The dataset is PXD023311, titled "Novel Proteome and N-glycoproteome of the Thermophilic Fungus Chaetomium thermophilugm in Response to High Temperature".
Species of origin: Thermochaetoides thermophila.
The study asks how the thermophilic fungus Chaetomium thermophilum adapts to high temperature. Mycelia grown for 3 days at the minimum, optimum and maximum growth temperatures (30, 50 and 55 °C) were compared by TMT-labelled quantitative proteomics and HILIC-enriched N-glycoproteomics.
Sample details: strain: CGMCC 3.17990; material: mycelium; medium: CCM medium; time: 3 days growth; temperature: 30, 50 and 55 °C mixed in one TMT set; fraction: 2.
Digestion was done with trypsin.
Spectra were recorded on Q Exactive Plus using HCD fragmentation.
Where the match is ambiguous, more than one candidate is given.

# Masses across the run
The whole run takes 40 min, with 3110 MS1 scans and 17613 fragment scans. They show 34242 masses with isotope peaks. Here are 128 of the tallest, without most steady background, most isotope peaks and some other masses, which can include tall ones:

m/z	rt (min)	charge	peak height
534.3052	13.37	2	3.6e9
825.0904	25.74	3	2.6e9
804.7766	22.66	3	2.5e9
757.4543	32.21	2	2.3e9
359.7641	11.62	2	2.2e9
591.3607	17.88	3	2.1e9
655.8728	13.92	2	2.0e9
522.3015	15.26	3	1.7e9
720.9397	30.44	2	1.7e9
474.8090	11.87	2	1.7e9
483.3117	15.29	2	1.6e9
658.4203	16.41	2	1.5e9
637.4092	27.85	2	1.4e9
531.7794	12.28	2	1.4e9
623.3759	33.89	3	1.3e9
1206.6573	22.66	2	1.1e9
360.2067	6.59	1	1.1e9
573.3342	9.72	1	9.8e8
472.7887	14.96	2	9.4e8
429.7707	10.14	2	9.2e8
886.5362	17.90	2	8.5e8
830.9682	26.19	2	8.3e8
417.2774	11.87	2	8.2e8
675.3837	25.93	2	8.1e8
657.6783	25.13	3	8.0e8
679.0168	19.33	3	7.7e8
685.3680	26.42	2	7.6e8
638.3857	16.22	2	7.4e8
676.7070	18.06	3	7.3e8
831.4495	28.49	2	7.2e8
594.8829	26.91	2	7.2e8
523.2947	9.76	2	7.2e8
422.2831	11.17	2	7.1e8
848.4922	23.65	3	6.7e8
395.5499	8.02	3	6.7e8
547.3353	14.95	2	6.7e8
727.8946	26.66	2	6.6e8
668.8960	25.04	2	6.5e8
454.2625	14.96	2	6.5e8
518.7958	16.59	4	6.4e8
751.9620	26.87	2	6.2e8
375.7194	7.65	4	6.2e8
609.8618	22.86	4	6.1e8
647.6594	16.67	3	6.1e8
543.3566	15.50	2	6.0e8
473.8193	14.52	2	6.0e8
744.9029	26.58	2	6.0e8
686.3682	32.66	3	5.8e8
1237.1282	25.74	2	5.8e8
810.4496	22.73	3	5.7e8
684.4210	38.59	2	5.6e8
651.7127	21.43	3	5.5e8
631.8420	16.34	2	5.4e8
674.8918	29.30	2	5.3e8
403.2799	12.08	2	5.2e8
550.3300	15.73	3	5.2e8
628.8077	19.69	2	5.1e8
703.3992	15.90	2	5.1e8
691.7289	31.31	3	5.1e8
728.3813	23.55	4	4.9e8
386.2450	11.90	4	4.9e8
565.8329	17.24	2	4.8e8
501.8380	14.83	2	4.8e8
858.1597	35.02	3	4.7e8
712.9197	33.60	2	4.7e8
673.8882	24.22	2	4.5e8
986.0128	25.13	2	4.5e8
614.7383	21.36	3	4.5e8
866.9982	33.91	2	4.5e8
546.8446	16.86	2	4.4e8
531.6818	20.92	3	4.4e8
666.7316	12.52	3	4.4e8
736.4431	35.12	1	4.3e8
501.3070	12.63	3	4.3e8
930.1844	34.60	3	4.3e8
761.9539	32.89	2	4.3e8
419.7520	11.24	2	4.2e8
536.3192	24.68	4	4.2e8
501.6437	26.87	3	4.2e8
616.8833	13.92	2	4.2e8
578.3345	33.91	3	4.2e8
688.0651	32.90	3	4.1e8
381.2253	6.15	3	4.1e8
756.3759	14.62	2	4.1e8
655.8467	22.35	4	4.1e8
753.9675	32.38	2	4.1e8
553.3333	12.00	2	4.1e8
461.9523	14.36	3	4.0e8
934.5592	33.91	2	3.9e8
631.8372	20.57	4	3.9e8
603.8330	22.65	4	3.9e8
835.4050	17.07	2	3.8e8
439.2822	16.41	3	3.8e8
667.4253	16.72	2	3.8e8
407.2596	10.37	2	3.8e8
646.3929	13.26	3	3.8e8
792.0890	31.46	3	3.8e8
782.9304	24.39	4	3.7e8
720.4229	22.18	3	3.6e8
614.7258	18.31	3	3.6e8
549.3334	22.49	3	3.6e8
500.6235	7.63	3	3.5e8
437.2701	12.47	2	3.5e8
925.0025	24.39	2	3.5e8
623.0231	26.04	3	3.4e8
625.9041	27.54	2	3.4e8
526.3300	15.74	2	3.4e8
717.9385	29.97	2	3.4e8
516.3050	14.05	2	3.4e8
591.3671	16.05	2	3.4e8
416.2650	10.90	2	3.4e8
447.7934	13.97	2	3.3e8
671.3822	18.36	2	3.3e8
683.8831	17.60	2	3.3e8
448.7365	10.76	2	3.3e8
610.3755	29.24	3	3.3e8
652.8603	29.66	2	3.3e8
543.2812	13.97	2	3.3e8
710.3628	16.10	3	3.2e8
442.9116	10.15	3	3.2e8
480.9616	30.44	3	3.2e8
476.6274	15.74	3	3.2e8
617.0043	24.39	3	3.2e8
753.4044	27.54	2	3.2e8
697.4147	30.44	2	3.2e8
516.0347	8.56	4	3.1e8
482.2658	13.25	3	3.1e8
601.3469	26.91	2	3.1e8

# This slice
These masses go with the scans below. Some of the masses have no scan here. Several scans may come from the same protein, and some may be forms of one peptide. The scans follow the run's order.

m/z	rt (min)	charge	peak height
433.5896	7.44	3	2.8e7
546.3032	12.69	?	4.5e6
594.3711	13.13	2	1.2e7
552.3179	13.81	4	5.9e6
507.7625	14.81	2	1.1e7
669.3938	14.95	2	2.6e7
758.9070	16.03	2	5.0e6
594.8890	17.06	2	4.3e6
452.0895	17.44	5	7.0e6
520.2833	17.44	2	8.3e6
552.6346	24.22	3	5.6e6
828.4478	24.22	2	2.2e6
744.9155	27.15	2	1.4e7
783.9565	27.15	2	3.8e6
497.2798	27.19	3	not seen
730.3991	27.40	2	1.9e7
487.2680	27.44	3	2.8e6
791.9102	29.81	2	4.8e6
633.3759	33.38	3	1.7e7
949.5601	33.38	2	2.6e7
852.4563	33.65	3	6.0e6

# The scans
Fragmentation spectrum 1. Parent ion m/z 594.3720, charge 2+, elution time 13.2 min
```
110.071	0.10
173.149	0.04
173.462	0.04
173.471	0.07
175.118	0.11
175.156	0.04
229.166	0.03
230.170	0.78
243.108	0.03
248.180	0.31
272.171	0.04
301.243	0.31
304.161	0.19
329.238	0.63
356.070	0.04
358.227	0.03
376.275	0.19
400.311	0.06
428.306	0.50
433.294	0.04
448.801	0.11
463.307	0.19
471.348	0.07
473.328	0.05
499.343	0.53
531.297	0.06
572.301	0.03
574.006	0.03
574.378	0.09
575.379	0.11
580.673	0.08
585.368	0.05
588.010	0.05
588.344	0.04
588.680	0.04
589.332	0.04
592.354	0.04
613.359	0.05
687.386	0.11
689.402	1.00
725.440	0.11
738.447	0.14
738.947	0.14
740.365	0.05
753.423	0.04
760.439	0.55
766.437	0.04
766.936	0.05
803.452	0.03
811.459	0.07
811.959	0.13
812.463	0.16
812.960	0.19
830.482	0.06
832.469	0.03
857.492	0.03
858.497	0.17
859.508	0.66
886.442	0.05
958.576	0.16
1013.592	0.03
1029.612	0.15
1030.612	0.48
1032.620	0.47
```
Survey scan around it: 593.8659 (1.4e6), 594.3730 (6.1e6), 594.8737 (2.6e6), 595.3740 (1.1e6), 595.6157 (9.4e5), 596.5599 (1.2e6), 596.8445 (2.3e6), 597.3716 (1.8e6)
Explained peaks: y1 at 376.275 | y2 at 463.307 | y3 at 592.354 | y4 at 689.402 | y5 at 760.439 | y6 at 859.508 | b1 at 329.238 | b2 at 428.306 | b3 at 499.343 | b5 at 725.440 | b6 at 812.463 | a1 at 301.243 | a2 at 400.311 | a3 at 471.348 | p-H2O²⁺ at 585.368 | intact tag at 230.170
Peptide call: (tmt)-VVAPESK(tmt) (confidence 99%)

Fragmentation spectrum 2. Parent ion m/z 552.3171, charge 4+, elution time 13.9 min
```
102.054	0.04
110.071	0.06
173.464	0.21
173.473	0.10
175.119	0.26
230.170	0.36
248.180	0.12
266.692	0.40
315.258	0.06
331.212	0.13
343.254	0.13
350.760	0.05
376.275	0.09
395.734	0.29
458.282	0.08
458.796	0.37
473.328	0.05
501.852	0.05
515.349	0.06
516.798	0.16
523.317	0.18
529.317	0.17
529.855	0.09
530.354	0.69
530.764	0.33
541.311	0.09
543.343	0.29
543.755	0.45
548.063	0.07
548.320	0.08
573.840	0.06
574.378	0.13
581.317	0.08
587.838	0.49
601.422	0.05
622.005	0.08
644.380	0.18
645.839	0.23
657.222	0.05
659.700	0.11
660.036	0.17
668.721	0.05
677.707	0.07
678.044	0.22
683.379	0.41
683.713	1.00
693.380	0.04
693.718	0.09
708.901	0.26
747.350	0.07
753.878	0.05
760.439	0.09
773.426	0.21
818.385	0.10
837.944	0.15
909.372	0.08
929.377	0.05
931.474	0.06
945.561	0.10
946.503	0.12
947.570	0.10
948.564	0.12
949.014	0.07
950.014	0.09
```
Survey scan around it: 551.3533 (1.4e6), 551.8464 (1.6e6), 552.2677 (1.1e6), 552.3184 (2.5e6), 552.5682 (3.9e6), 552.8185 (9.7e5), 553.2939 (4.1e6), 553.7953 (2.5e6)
Explained peaks: y1 at 175.119 | y2²⁺ at 266.692 | y3²⁺ at 331.212 | y4²⁺ at 395.734 | y6²⁺ at 516.798 | y7²⁺ at 581.317 | y8²⁺ at 645.839 | y10²⁺ at 753.878 | y11³⁺ at 622.005 | b1 at 343.254 | b2²⁺ at 350.760 | b4²⁺ at 458.796 | b5²⁺ at 523.317 | b6²⁺ at 587.838 | b7²⁺ at 644.380 | b8²⁺ at 708.901 | b9²⁺ at 773.426 | b10²⁺ at 837.944 | y2-NH3 at 515.349 | a1 at 315.258 | p-NH3⁴⁺ at 548.063 | imm(E) at 102.054 | intact tag at 230.170
Peptide call: (tmt)-IK(tmt)TDEEIEEEK(tmt)R (confidence 99%)

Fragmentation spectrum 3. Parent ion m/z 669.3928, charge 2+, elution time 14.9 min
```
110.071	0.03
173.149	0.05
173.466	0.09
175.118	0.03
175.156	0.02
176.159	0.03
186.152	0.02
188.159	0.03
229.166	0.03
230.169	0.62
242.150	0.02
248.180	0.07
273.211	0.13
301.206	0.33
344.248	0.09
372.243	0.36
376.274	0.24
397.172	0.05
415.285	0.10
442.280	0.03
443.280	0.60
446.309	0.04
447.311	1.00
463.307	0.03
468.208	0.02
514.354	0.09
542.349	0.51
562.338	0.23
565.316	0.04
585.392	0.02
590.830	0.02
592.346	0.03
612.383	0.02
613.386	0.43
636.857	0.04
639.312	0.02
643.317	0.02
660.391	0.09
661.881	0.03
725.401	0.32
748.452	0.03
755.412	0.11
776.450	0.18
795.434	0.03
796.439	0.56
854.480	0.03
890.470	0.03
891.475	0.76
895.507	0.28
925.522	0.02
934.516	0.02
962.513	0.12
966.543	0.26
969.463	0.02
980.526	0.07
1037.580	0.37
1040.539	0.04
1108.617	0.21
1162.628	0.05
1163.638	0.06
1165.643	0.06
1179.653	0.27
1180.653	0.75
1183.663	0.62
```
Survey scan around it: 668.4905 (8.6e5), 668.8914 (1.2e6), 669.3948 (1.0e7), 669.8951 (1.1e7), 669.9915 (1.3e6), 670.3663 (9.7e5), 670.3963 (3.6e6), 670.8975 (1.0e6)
Explained peaks: y1 at 376.274 | y2 at 447.311 | y3 at 562.338 | y4 at 725.401 | y5 at 796.439 | y6 at 895.507 | y7 at 966.543 | y8 at 1037.580 | b1 at 301.206 | b2 at 372.243 | b3 at 443.280 | b4 at 542.349 | b5 at 613.386 | b6 at 776.450 | b7 at 891.475 | b8 at 962.513 | a1 at 273.211 | a2 at 344.248 | a3 at 415.285 | a4 at 514.354 | a5 at 585.392 | a6 at 748.452 | a8 at 934.516 | p-H2O²⁺ at 660.391 | int. AAV at 242.150 | intact tag at 230.169
Peptide call: (tmt)-AAAVAYDAK(tmt) (confidence 99%)

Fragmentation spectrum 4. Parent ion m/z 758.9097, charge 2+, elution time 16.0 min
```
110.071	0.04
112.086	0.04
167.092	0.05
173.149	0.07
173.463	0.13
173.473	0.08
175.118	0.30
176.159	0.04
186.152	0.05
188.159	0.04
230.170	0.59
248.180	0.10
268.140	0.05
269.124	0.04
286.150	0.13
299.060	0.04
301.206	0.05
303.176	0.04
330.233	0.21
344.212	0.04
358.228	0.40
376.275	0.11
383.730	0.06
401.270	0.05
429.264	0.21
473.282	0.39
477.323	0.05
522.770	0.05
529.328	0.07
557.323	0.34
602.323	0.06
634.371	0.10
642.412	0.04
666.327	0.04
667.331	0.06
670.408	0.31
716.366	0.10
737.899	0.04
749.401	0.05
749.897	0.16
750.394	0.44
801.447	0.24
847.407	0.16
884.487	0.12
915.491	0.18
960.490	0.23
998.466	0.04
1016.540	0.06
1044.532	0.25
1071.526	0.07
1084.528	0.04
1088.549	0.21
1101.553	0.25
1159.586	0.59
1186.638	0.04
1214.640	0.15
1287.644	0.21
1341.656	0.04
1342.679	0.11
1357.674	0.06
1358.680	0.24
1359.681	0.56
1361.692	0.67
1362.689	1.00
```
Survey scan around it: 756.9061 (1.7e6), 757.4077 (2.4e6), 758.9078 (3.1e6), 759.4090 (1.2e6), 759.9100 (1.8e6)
Explained peaks: y1 at 175.118 | y2 at 303.176 | y4 at 473.282 | y5 at 602.323 | y6 at 716.366 | y7 at 847.407 | y8 at 960.490 | y9 at 1088.549 | y10 at 1159.586 | b1 at 358.228 | b2 at 429.264 | b3 at 557.323 | b4 at 670.408 | b5 at 801.447 | b6 at 915.491 | b7 at 1044.532 | b8 at 1101.553 | b9 at 1214.640 | y2-NH3 at 286.150 | y9-NH3 at 1071.526 | b8-NH3 at 1084.528 | a1 at 330.233 | a2 at 401.270 | a3 at 529.328 | a4 at 642.412 | a7 at 1016.540 | a9 at 1186.638 | p-H2O²⁺ at 749.897 | p-NH3²⁺ at 750.394 | imm(R-NH3) at 112.086 | intact tag at 230.170
Peptide call: (tmt)-QAQLMNEGLQR (confidence 99%)

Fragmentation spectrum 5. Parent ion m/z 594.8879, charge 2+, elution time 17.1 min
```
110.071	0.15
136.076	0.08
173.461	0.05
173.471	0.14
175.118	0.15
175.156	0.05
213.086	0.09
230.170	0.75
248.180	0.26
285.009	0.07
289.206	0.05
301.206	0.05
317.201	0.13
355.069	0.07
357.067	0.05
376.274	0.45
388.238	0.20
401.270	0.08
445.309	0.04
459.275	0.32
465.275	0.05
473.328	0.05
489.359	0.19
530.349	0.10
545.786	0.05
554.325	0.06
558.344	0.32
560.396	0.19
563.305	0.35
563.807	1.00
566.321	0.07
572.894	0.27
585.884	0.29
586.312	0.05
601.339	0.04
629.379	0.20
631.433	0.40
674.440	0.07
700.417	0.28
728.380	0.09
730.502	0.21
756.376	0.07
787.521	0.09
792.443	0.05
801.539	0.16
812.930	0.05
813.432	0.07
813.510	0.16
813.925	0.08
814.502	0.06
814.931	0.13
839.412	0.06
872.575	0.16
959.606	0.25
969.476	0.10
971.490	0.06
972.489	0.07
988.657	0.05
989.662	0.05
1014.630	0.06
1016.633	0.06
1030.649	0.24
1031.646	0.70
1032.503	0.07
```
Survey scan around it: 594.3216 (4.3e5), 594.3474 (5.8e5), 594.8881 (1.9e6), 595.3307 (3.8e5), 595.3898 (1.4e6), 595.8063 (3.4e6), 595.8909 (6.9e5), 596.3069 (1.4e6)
Explained peaks: y1 at 376.274 | y2 at 489.359 | y3 at 560.396 | y4 at 631.433 | y6 at 872.575 | b1 at 317.201 | b3 at 558.344 | b4 at 629.379 | b5 at 700.417 | a1 at 289.206 | a3 at 530.349 | p-H2O²⁺ at 585.884 | intact tag at 230.170
Peptide call: (tmt)-SQLAALK(tmt) (confidence 90%)

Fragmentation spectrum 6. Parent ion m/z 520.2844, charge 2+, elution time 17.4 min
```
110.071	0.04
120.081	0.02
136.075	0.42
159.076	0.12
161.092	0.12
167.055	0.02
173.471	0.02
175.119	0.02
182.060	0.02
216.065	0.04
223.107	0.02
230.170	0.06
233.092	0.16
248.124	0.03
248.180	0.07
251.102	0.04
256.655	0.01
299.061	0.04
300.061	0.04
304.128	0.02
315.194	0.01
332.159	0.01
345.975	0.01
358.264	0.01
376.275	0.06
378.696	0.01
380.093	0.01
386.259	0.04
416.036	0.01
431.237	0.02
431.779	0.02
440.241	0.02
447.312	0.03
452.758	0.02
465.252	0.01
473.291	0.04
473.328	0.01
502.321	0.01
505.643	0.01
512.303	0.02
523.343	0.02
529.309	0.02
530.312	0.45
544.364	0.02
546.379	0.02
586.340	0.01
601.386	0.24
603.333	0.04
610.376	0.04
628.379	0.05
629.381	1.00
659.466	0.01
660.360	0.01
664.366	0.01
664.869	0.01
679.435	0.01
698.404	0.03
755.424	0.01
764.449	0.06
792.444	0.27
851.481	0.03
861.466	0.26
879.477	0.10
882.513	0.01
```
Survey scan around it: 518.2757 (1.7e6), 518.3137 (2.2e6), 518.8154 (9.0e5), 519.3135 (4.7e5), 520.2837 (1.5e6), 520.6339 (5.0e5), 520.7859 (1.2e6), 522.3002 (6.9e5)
Explained peaks: y2 at 161.092 | y3 at 248.124 | b2 at 386.259 | b3 at 473.291 | b4 at 530.312 | b5 at 629.381 | b6 at 792.444 | b7 at 879.477 | b4-H2O at 512.303 | b7-H2O at 861.466 | a2 at 358.264 | a4 at 502.321 | a5 at 601.386 | a6 at 764.449 | a7 at 851.481 | int. SA at 159.076 | int. YS-CO at 223.107 | int. YS-H2O at 233.092 | int. YS at 251.102 | imm(Y) at 136.075 | intact tag at 230.170
Peptide call: (tmt)-GVSGVYSAA (confidence 99%)

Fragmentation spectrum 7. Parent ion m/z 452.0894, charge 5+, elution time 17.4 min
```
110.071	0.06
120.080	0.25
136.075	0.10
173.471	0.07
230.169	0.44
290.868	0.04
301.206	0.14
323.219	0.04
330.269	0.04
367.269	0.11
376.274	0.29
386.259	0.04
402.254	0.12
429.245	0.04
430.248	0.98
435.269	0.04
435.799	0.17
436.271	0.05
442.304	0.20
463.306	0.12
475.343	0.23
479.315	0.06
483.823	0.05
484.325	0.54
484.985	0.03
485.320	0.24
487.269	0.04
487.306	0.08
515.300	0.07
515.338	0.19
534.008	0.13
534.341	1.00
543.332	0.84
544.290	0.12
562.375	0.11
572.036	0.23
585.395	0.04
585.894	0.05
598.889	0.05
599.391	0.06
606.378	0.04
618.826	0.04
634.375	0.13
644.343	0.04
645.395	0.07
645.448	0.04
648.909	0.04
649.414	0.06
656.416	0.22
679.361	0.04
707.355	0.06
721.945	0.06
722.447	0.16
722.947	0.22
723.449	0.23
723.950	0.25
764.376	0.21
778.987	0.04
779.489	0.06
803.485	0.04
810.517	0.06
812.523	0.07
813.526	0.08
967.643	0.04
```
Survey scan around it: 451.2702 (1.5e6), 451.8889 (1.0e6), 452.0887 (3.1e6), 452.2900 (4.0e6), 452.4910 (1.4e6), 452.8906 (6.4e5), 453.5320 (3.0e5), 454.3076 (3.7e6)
Explained peaks: y1 at 376.274 | y2²⁺ at 367.269 | y3²⁺ at 435.799 | y3³⁺ at 290.868 | y4 at 967.643 | y4²⁺ at 484.325 | y4³⁺ at 323.219 | y5³⁺ at 442.304 | y6³⁺ at 485.320 | y7³⁺ at 534.341 | y8³⁺ at 572.036 | b1 at 301.206 | b2 at 430.248 | b3 at 543.332 | b4 at 656.416 | b5 at 803.485 | b7²⁺ at 645.395 | a2 at 402.254 | a3 at 515.338 | int. EK(tmt) at 487.306 | int. FEK(tmt) at 634.375 | imm(H) at 110.071 | imm(F) at 120.080 | intact tag at 230.169
Peptide call: (tmt)-AEIIFEK(tmt)PHK(tmt)K(tmt) (confidence 99%)

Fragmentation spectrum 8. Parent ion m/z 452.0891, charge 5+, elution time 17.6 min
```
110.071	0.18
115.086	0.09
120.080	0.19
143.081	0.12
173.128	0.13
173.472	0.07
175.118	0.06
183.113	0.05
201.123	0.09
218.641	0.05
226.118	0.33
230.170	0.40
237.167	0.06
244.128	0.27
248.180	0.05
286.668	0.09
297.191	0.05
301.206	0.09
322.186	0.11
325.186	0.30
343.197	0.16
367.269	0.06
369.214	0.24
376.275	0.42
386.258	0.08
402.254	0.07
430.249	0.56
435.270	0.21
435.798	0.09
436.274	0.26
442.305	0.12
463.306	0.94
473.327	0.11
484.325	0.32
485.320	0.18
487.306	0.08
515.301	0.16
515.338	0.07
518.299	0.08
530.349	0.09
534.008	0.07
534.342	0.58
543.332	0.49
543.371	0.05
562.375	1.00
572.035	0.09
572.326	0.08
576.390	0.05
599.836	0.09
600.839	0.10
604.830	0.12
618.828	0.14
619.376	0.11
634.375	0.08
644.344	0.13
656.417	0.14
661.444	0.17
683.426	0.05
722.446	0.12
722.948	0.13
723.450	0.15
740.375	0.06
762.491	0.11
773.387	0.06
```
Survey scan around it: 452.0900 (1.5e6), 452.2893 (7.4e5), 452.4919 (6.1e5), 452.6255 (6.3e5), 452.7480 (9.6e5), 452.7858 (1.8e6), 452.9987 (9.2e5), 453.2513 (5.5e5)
Same precursor as scan 7 and at about the same time. Recurring here: scan 7's y1, y2²⁺, y3²⁺, y4²⁺, y5³⁺, y6³⁺, y7³⁺ and y8³⁺.
Explained peaks: y1 at 376.275 | y2²⁺ at 367.269 | y3²⁺ at 435.798 | y4²⁺ at 484.325 | y5³⁺ at 442.305 | y6³⁺ at 485.320 | y7³⁺ at 534.342 | y8³⁺ at 572.035 | b1 at 301.206 | b2 at 430.249 | b3 at 543.332 | b4 at 656.417 | a2 at 402.254 | a3 at 515.338 | int. FEK(tmt) at 634.375 | imm(H) at 110.071 | imm(F) at 120.080 | intact tag at 230.170
Peptide call: (tmt)-AEIIFEK(tmt)PHK(tmt)K(tmt) (confidence 99%)

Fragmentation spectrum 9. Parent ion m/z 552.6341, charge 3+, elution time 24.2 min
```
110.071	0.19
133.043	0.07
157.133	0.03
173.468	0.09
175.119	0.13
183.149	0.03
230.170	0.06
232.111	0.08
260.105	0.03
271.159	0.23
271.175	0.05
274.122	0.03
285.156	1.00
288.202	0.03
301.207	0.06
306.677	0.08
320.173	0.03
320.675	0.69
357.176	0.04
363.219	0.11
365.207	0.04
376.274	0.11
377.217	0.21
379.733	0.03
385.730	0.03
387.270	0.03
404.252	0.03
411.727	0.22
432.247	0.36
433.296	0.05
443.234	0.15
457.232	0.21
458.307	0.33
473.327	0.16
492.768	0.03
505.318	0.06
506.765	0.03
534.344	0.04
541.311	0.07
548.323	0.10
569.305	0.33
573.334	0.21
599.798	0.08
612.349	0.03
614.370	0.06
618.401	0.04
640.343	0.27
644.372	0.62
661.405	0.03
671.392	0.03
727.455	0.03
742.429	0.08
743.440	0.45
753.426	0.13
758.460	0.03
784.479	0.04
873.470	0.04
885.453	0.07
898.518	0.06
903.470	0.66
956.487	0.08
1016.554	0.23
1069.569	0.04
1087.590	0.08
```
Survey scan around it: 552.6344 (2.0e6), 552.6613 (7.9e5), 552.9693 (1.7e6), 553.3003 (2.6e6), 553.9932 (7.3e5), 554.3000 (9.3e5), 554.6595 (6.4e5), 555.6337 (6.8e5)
Explained peaks: y1 at 175.119 | y2 at 288.202 | y3 at 387.270 | y4 at 458.307 | y5 at 573.334 | y6 at 644.372 | y7 at 743.440 | y8 at 903.470 | y9 at 1016.554 | y10 at 1087.590 | b1 at 301.207 | b2 at 432.247 | b3 at 569.305 | b3²⁺ at 285.156 | b4 at 640.343 | b4²⁺ at 320.675 | b5 at 753.426 | b5²⁺ at 377.217 | b6²⁺ at 457.232 | b7²⁺ at 506.765 | b9²⁺ at 599.798 | y2-NH3 at 271.175 | y7-H2O²⁺ at 363.219 | y8-H2O at 885.453 | y8-H2O²⁺ at 443.234 | a2 at 404.252 | a3 at 541.311 | a4 at 612.349 | int. C(cam)V-CO at 232.111 | int. C(cam)V at 260.105 | int. LC(cam) at 274.122 | int. VADA at 357.176 | imm(H) at 110.071 | imm(C(cam)) at 133.043 | intact tag at 230.170
Peptide call: (tmt)-AMHALC(cam)VADAVLR (confidence 99%)

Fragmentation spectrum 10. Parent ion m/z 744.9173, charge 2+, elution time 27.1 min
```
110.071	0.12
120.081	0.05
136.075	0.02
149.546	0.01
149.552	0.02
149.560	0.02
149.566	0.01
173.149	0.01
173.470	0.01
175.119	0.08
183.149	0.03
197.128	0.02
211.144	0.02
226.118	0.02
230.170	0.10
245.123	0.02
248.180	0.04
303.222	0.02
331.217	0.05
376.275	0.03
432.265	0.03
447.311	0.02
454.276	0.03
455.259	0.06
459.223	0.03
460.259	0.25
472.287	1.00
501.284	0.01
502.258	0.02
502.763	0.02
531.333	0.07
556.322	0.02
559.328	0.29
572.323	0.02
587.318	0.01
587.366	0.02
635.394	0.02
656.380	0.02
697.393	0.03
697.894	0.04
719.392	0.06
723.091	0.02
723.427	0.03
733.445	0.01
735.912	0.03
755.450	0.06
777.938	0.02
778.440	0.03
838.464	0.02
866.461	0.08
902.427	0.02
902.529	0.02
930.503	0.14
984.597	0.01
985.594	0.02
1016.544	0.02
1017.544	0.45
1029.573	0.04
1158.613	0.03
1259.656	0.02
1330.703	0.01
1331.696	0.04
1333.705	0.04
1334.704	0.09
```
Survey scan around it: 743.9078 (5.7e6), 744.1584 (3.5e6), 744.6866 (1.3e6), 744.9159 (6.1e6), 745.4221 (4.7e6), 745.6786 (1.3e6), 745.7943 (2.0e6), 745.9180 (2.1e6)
Explained peaks: y1 at 175.119 | y4 at 472.287 | y5 at 587.318 | y8 at 930.503 | y9 at 1029.573 | y10 at 1158.613 | b1 at 331.217 | b2 at 460.259 | b3 at 559.328 | b4 at 656.380 | b5 at 755.450 | b7 at 1017.544 | y2-NH3 at 245.123 | y4-H2O at 454.276 | y4-NH3 at 455.259 | a1 at 303.222 | a2 at 432.265 | a3 at 531.333 | p-H2O²⁺ at 735.912 | int. PL-CO at 183.149 | int. VP at 197.128 | int. PL at 211.144 | int. PVFD at 459.223 | imm(F) at 120.081 | intact tag at 230.170
Peptide call: (tmt)-TEVPVFDPLSR (confidence 99%)

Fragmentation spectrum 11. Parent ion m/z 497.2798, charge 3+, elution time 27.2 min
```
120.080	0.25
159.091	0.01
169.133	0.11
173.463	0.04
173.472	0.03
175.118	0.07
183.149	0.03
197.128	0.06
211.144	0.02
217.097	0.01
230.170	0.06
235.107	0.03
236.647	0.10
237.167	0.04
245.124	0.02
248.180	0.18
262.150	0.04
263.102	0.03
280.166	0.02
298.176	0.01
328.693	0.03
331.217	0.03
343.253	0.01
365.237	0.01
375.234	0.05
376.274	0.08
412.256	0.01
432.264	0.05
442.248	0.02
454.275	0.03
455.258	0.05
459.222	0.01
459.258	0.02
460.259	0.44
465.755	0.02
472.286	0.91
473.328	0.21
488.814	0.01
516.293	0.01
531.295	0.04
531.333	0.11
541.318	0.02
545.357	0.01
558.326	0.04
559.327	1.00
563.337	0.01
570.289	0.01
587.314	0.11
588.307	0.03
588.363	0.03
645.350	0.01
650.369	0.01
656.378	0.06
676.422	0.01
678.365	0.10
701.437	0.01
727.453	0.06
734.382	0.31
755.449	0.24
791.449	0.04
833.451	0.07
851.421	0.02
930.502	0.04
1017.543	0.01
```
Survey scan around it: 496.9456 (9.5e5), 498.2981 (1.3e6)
Explained peaks: y1 at 175.118 | y2 at 262.150 | y3 at 375.234 | y4 at 472.286 | y4²⁺ at 236.647 | y5 at 587.314 | y6 at 734.382 | y7 at 833.451 | y8 at 930.502 | y8²⁺ at 465.755 | b1 at 331.217 | b2 at 460.259 | b3 at 559.327 | b4 at 656.378 | b5 at 755.449 | b7 at 1017.543 | y2-NH3 at 245.124 | y4-H2O at 454.275 | y4-NH3 at 455.258 | y5-NH3 at 570.289 | b2-H2O at 442.248 | b3-H2O at 541.318 | a2 at 432.264 | a3 at 531.333 | a5 at 727.453 | int. VP-CO at 169.133 | int. PL-CO at 183.149 | int. VP at 197.128 | int. PL at 211.144 | int. FD-CO at 235.107 | int. FD at 263.102 | int. PLS-H2O at 280.166 | int. PLS at 298.176 | int. PVFD at 459.222 | imm(F) at 120.080 | intact tag at 230.170
Peptide call: (tmt)-TEVPVFDPLSR selected as M+1 (confidence 99%)

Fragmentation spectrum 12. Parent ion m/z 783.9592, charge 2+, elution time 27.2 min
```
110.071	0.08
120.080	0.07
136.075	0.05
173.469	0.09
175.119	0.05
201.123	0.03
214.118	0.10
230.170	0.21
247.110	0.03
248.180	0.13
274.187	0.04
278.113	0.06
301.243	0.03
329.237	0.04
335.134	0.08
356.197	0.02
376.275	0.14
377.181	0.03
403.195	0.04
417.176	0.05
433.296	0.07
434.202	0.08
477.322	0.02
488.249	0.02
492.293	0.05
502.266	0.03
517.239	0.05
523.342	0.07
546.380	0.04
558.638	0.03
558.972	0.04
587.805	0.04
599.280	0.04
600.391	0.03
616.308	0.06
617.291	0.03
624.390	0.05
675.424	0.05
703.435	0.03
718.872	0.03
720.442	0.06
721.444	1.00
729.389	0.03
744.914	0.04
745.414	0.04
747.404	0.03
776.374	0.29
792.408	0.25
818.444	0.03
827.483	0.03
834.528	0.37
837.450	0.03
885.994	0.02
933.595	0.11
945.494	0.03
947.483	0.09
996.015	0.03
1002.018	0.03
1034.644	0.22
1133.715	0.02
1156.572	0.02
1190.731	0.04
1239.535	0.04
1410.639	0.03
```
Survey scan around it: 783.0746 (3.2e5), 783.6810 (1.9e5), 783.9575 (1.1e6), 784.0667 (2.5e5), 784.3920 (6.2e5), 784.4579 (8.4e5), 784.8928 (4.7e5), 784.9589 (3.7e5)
Explained peaks: y1 at 376.275 | y2 at 523.342 | y3 at 624.390 | y4 at 721.444 | y5 at 834.528 | y6 at 933.595 | y7 at 1034.644 | y8 at 1133.715 | y9 at 1190.731 | b2 at 214.118 | b3 at 377.181 | b4 at 434.202 | y4-H2O at 703.435 | b4-NH3 at 417.176 | b6-H2O at 616.308 | b6-NH3 at 617.291 | int. VT at 201.123 | int. NY at 278.113 | int. NYG at 335.134 | imm(F) at 120.080 | imm(Y) at 136.075 | intact tag at 230.170
Peptide call: VNYGVTVLPTFK(tmt) (confidence 99%)

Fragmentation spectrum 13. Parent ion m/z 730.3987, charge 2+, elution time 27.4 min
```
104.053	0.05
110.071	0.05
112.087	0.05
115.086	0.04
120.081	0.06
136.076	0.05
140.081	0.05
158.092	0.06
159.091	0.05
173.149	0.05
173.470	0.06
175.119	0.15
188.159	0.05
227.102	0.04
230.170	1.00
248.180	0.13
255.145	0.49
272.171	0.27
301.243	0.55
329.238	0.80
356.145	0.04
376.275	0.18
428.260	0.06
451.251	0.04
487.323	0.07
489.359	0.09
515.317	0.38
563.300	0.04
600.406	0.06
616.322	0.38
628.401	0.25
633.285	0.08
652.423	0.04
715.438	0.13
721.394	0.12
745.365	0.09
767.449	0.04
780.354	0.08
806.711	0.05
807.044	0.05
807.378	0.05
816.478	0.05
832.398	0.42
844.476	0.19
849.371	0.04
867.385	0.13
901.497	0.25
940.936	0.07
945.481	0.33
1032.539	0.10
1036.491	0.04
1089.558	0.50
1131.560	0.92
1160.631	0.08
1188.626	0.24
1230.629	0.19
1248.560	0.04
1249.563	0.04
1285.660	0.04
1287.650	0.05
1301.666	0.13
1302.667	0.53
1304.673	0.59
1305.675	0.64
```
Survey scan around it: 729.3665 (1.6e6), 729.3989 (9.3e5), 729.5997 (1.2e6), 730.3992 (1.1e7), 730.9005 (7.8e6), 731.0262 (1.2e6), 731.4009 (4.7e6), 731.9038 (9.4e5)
Explained peaks: y1 at 175.119 | y2 at 272.171 | y4 at 428.260 | y6 at 616.322 | y7 at 745.365 | y8 at 832.398 | y9 at 945.481 | y10 at 1131.560 | b1 at 329.238 | b2 at 515.317 | b3 at 628.401 | b4 at 715.438 | b5 at 844.476 | b6 at 901.497 | b7 at 1032.539 | b8 at 1089.558 | b9 at 1188.626 | y1-NH3 at 158.092 | y2-NH3 at 255.145 | a1 at 301.243 | a2 at 487.323 | a3 at 600.406 | a5 at 816.478 | a9 at 1160.631 | p-H2O²⁺ at 721.394 | imm(M) at 104.053 | imm(R-NH3) at 112.087 | imm(W) at 159.091 | intact tag at 230.170
Peptide call: (tmt)-VWLSEGMGVPR (confidence 99%)

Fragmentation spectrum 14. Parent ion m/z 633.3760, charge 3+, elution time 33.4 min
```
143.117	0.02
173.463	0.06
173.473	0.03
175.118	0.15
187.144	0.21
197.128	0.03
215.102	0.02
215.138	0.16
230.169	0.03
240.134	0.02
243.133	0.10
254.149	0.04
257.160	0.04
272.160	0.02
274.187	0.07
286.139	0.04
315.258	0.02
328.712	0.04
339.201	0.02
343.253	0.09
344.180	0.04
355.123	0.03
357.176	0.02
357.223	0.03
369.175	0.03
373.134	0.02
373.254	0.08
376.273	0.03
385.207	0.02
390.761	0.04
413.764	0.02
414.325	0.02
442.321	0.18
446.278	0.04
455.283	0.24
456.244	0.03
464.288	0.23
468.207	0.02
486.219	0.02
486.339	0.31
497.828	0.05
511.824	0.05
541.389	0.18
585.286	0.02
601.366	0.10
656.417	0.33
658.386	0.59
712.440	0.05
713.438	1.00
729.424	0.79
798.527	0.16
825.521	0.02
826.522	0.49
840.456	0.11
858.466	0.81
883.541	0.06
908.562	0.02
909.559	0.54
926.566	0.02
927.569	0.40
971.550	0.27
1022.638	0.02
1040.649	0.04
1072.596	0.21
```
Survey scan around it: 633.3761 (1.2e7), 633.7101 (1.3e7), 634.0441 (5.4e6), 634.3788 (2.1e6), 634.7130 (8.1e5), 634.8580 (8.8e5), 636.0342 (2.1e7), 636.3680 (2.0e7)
Explained peaks: y1 at 175.118 | y2 at 274.187 | y3 at 373.254 | y4 at 486.339 | y5 at 601.366 | y6 at 658.386 | y7 at 729.424 | y8 at 858.466 | y9 at 971.550 | y10 at 1072.596 | b1 at 343.253 | b2 at 442.321 | b3 at 541.389 | b4 at 656.417 | b5 at 713.438 | b6 at 826.522 | b7 at 927.569 | b8 at 1040.649 | y2-NH3 at 257.160 | y8-H2O at 840.456 | b7-H2O at 909.559 | b8-H2O at 1022.638 | a1 at 315.258 | a2 at 414.325 | a6 at 798.527 | int. IT-CO at 187.144 | int. IT-H2O at 197.128 | int. VD at 215.102 | int. IT at 215.138 | int. LE at 243.133 | int. GIT-H2O at 254.149 | int. GIT at 272.160 | int. DGI at 286.139 | int. TLE at 344.180 | int. AGDL at 357.176 | int. EAGD at 373.134 | int. VDGI at 385.207 | intact tag at 230.169
Peptide call: (tmt)-LVVDGITLEAGDLVVR (confidence 99%)

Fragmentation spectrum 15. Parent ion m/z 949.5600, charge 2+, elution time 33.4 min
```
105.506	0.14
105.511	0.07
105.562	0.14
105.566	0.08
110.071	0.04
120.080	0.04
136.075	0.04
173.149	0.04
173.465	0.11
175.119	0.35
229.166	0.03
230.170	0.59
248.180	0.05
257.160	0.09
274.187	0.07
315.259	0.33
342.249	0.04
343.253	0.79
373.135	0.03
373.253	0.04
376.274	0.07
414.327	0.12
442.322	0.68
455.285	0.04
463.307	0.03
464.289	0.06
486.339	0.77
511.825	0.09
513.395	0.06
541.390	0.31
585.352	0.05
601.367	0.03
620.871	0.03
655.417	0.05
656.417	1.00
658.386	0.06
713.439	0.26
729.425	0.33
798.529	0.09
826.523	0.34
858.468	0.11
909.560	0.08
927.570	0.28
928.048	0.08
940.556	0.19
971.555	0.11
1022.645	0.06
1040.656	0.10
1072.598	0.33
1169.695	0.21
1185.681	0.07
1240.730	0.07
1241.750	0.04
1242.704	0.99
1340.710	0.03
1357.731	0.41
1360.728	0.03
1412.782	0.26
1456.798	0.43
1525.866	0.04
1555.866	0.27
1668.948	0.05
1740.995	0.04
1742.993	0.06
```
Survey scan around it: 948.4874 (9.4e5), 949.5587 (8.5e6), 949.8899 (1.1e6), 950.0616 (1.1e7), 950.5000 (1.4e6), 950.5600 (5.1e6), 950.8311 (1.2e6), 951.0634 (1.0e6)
Same neutral mass as scan 14, at another charge and at about the same time. Recurring here: that scan's y3, y4, y5, y6, y7, y8, y9 and y10.
Explained peaks: y1 at 175.119 | y2 at 274.187 | y3 at 373.253 | y4 at 486.339 | y5 at 601.367 | y6 at 658.386 | y7 at 729.425 | y8 at 858.468 | y9 at 971.555 | y10 at 1072.598 | y11 at 1185.681 | y12 at 1242.704 | y13 at 1357.731 | y14 at 1456.798 | y15 at 1555.866 | b1 at 343.253 | b2 at 442.322 | b3 at 541.390 | b4 at 656.417 | b5 at 713.439 | b6 at 826.523 | b7 at 927.570 | b8 at 1040.656 | b9 at 1169.695 | b10 at 1240.730 | b12 at 1412.782 | b13 at 1525.866 | y2-NH3 at 257.160 | y13-NH3 at 1340.710 | b7-H2O at 909.560 | b8-H2O at 1022.645 | a1 at 315.259 | a2 at 414.327 | a3 at 513.395 | a6 at 798.529 | p-H2O²⁺ at 940.556 | int. EAGD at 373.135 | intact tag at 230.170
Peptide call: (tmt)-LVVDGITLEAGDLVVR (confidence 99%)

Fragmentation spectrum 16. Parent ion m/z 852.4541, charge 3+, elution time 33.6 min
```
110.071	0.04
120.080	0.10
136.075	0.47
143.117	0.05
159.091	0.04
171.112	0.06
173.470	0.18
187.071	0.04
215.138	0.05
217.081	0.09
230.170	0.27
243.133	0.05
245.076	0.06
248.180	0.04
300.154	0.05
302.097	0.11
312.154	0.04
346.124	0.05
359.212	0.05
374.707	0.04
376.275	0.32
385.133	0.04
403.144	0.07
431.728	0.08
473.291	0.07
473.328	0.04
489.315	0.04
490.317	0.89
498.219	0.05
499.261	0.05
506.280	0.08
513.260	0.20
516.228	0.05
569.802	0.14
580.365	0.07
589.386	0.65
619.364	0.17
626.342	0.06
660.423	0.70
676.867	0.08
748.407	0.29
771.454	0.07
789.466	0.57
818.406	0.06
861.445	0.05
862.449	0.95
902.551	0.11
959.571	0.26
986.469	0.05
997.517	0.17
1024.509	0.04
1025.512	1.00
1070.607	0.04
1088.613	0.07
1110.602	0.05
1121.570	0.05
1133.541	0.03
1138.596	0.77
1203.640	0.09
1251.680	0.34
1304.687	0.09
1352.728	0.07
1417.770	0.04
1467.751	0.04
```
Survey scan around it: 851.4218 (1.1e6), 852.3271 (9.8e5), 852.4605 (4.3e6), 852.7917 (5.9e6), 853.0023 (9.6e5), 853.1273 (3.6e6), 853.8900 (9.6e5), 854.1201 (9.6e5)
Explained peaks: y1 at 376.275 | y2 at 490.317 | y3 at 589.386 | y4 at 660.423 | y5 at 789.466 | y6 at 902.551 | y7 at 959.571 | y8 at 1088.613 | y9 at 1203.640 | y10 at 1304.687 | y11 at 1417.770 | b1 at 359.212 | b2 at 506.280 | b3 at 619.364 | b4 at 748.407 | b5 at 862.449 | b6 at 1025.512 | b7 at 1138.596 | b8 at 1251.680 | b9 at 1352.728 | b10 at 1467.751 | y2-NH3 at 473.291 | y5-H2O at 771.454 | y8-H2O at 1070.607 | b7-NH3 at 1121.570 | a6 at 997.517 | a7 at 1110.602 | int. GL-CO at 143.117 | int. GL at 171.112 | int. EG at 187.071 | int. LT at 215.138 | int. TD at 217.081 | int. LE at 243.133 | int. DE at 245.076 | int. EGL at 300.154 | int. DEG at 302.097 | int. TDE at 346.124 | int. TDEG at 403.144 | imm(F) at 120.080 | imm(Y) at 136.075 | intact tag at 230.170
Peptide call: (tmt)-EFLENYLLTDEGLEAVNK(tmt) (confidence 99%)

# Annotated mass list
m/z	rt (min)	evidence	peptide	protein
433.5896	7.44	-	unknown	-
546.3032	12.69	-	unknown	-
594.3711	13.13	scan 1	(tmt)-VVAPESK(tmt)	Mitochondrial protein (G0S276)
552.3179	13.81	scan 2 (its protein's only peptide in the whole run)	(tmt)-IK(tmt)TDEEIEEEK(tmt)R	Uncharacterized protein (G0RZG3) (rests on one peptide)
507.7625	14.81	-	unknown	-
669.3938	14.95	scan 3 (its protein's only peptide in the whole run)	(tmt)-AAAVAYDAK(tmt)	Uncharacterized protein (G0SAI6) (rests on one peptide)
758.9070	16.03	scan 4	(tmt)-QAQLMNEGLQR	Protein PAL1 (G0RZX4)
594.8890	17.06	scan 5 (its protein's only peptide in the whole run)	(tmt)-SQLAALK(tmt)	Copper homeostasis protein cutC homolog (G0SG37) (rests on one peptide)
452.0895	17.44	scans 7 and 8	(tmt)-AEIIFEK(tmt)PHK(tmt)K(tmt)	Mitochondrial protein (G0S276)
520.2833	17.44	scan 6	(tmt)-GVSGVYSAA	Mitochondrial protein (G0S276)
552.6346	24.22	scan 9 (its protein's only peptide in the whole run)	(tmt)-AMHALC(cam)VADAVLR	Glycogen debranching enzyme (G0SC60) (rests on one peptide)
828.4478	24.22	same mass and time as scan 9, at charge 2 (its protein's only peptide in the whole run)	(tmt)-AMHALC(cam)VADAVLR	Glycogen debranching enzyme (G0SC60) (rests on one peptide)
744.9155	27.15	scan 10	(tmt)-TEVPVFDPLSR	Protein PAL1 (G0RZX4)
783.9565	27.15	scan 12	VNYGVTVLPTFK(tmt)	malE
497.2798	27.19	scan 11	(tmt)-TEVPVFDPLSR selected as M+1	Protein PAL1 (G0RZX4)
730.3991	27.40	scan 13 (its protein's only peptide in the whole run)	(tmt)-VWLSEGMGVPR	Carboxylic ester hydrolase (G0RZB1) (rests on one peptide)
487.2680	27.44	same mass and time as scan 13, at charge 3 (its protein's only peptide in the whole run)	(tmt)-VWLSEGMGVPR	Carboxylic ester hydrolase (G0RZB1) (rests on one peptide)
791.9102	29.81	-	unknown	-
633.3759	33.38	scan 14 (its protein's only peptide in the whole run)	(tmt)-LVVDGITLEAGDLVVR	Isoleucine--tRNA ligase, cytoplasmic (G0RYN8) (rests on one peptide)
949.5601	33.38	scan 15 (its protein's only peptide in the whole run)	(tmt)-LVVDGITLEAGDLVVR	Isoleucine--tRNA ligase, cytoplasmic (G0RYN8) (rests on one peptide)
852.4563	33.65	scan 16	(tmt)-EFLENYLLTDEGLEAVNK(tmt)	malE

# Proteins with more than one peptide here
- Scans 1, 6, 7 and 8: 3 peptides of Mitochondrial protein (CTHT_0016250, G0S276, Chaetomium thermophilum). These scans cover residues 79-89, 126-132 and 590-598 of its 598 residues.
- Scans 4, 10 and 11: 2 peptides of Protein PAL1 (CTHT_0007960, G0RZX4, Chaetomium thermophilum). These scans cover residues 333-343 and 379-389 of its 524 residues.
- Scans 12 and 16: 2 peptides of Maltose/maltodextrin-binding periplasmic protein (malE, P0AEX9, Escherichia coli). These scans cover residues 266-277 and 304-321 of its 396 residues.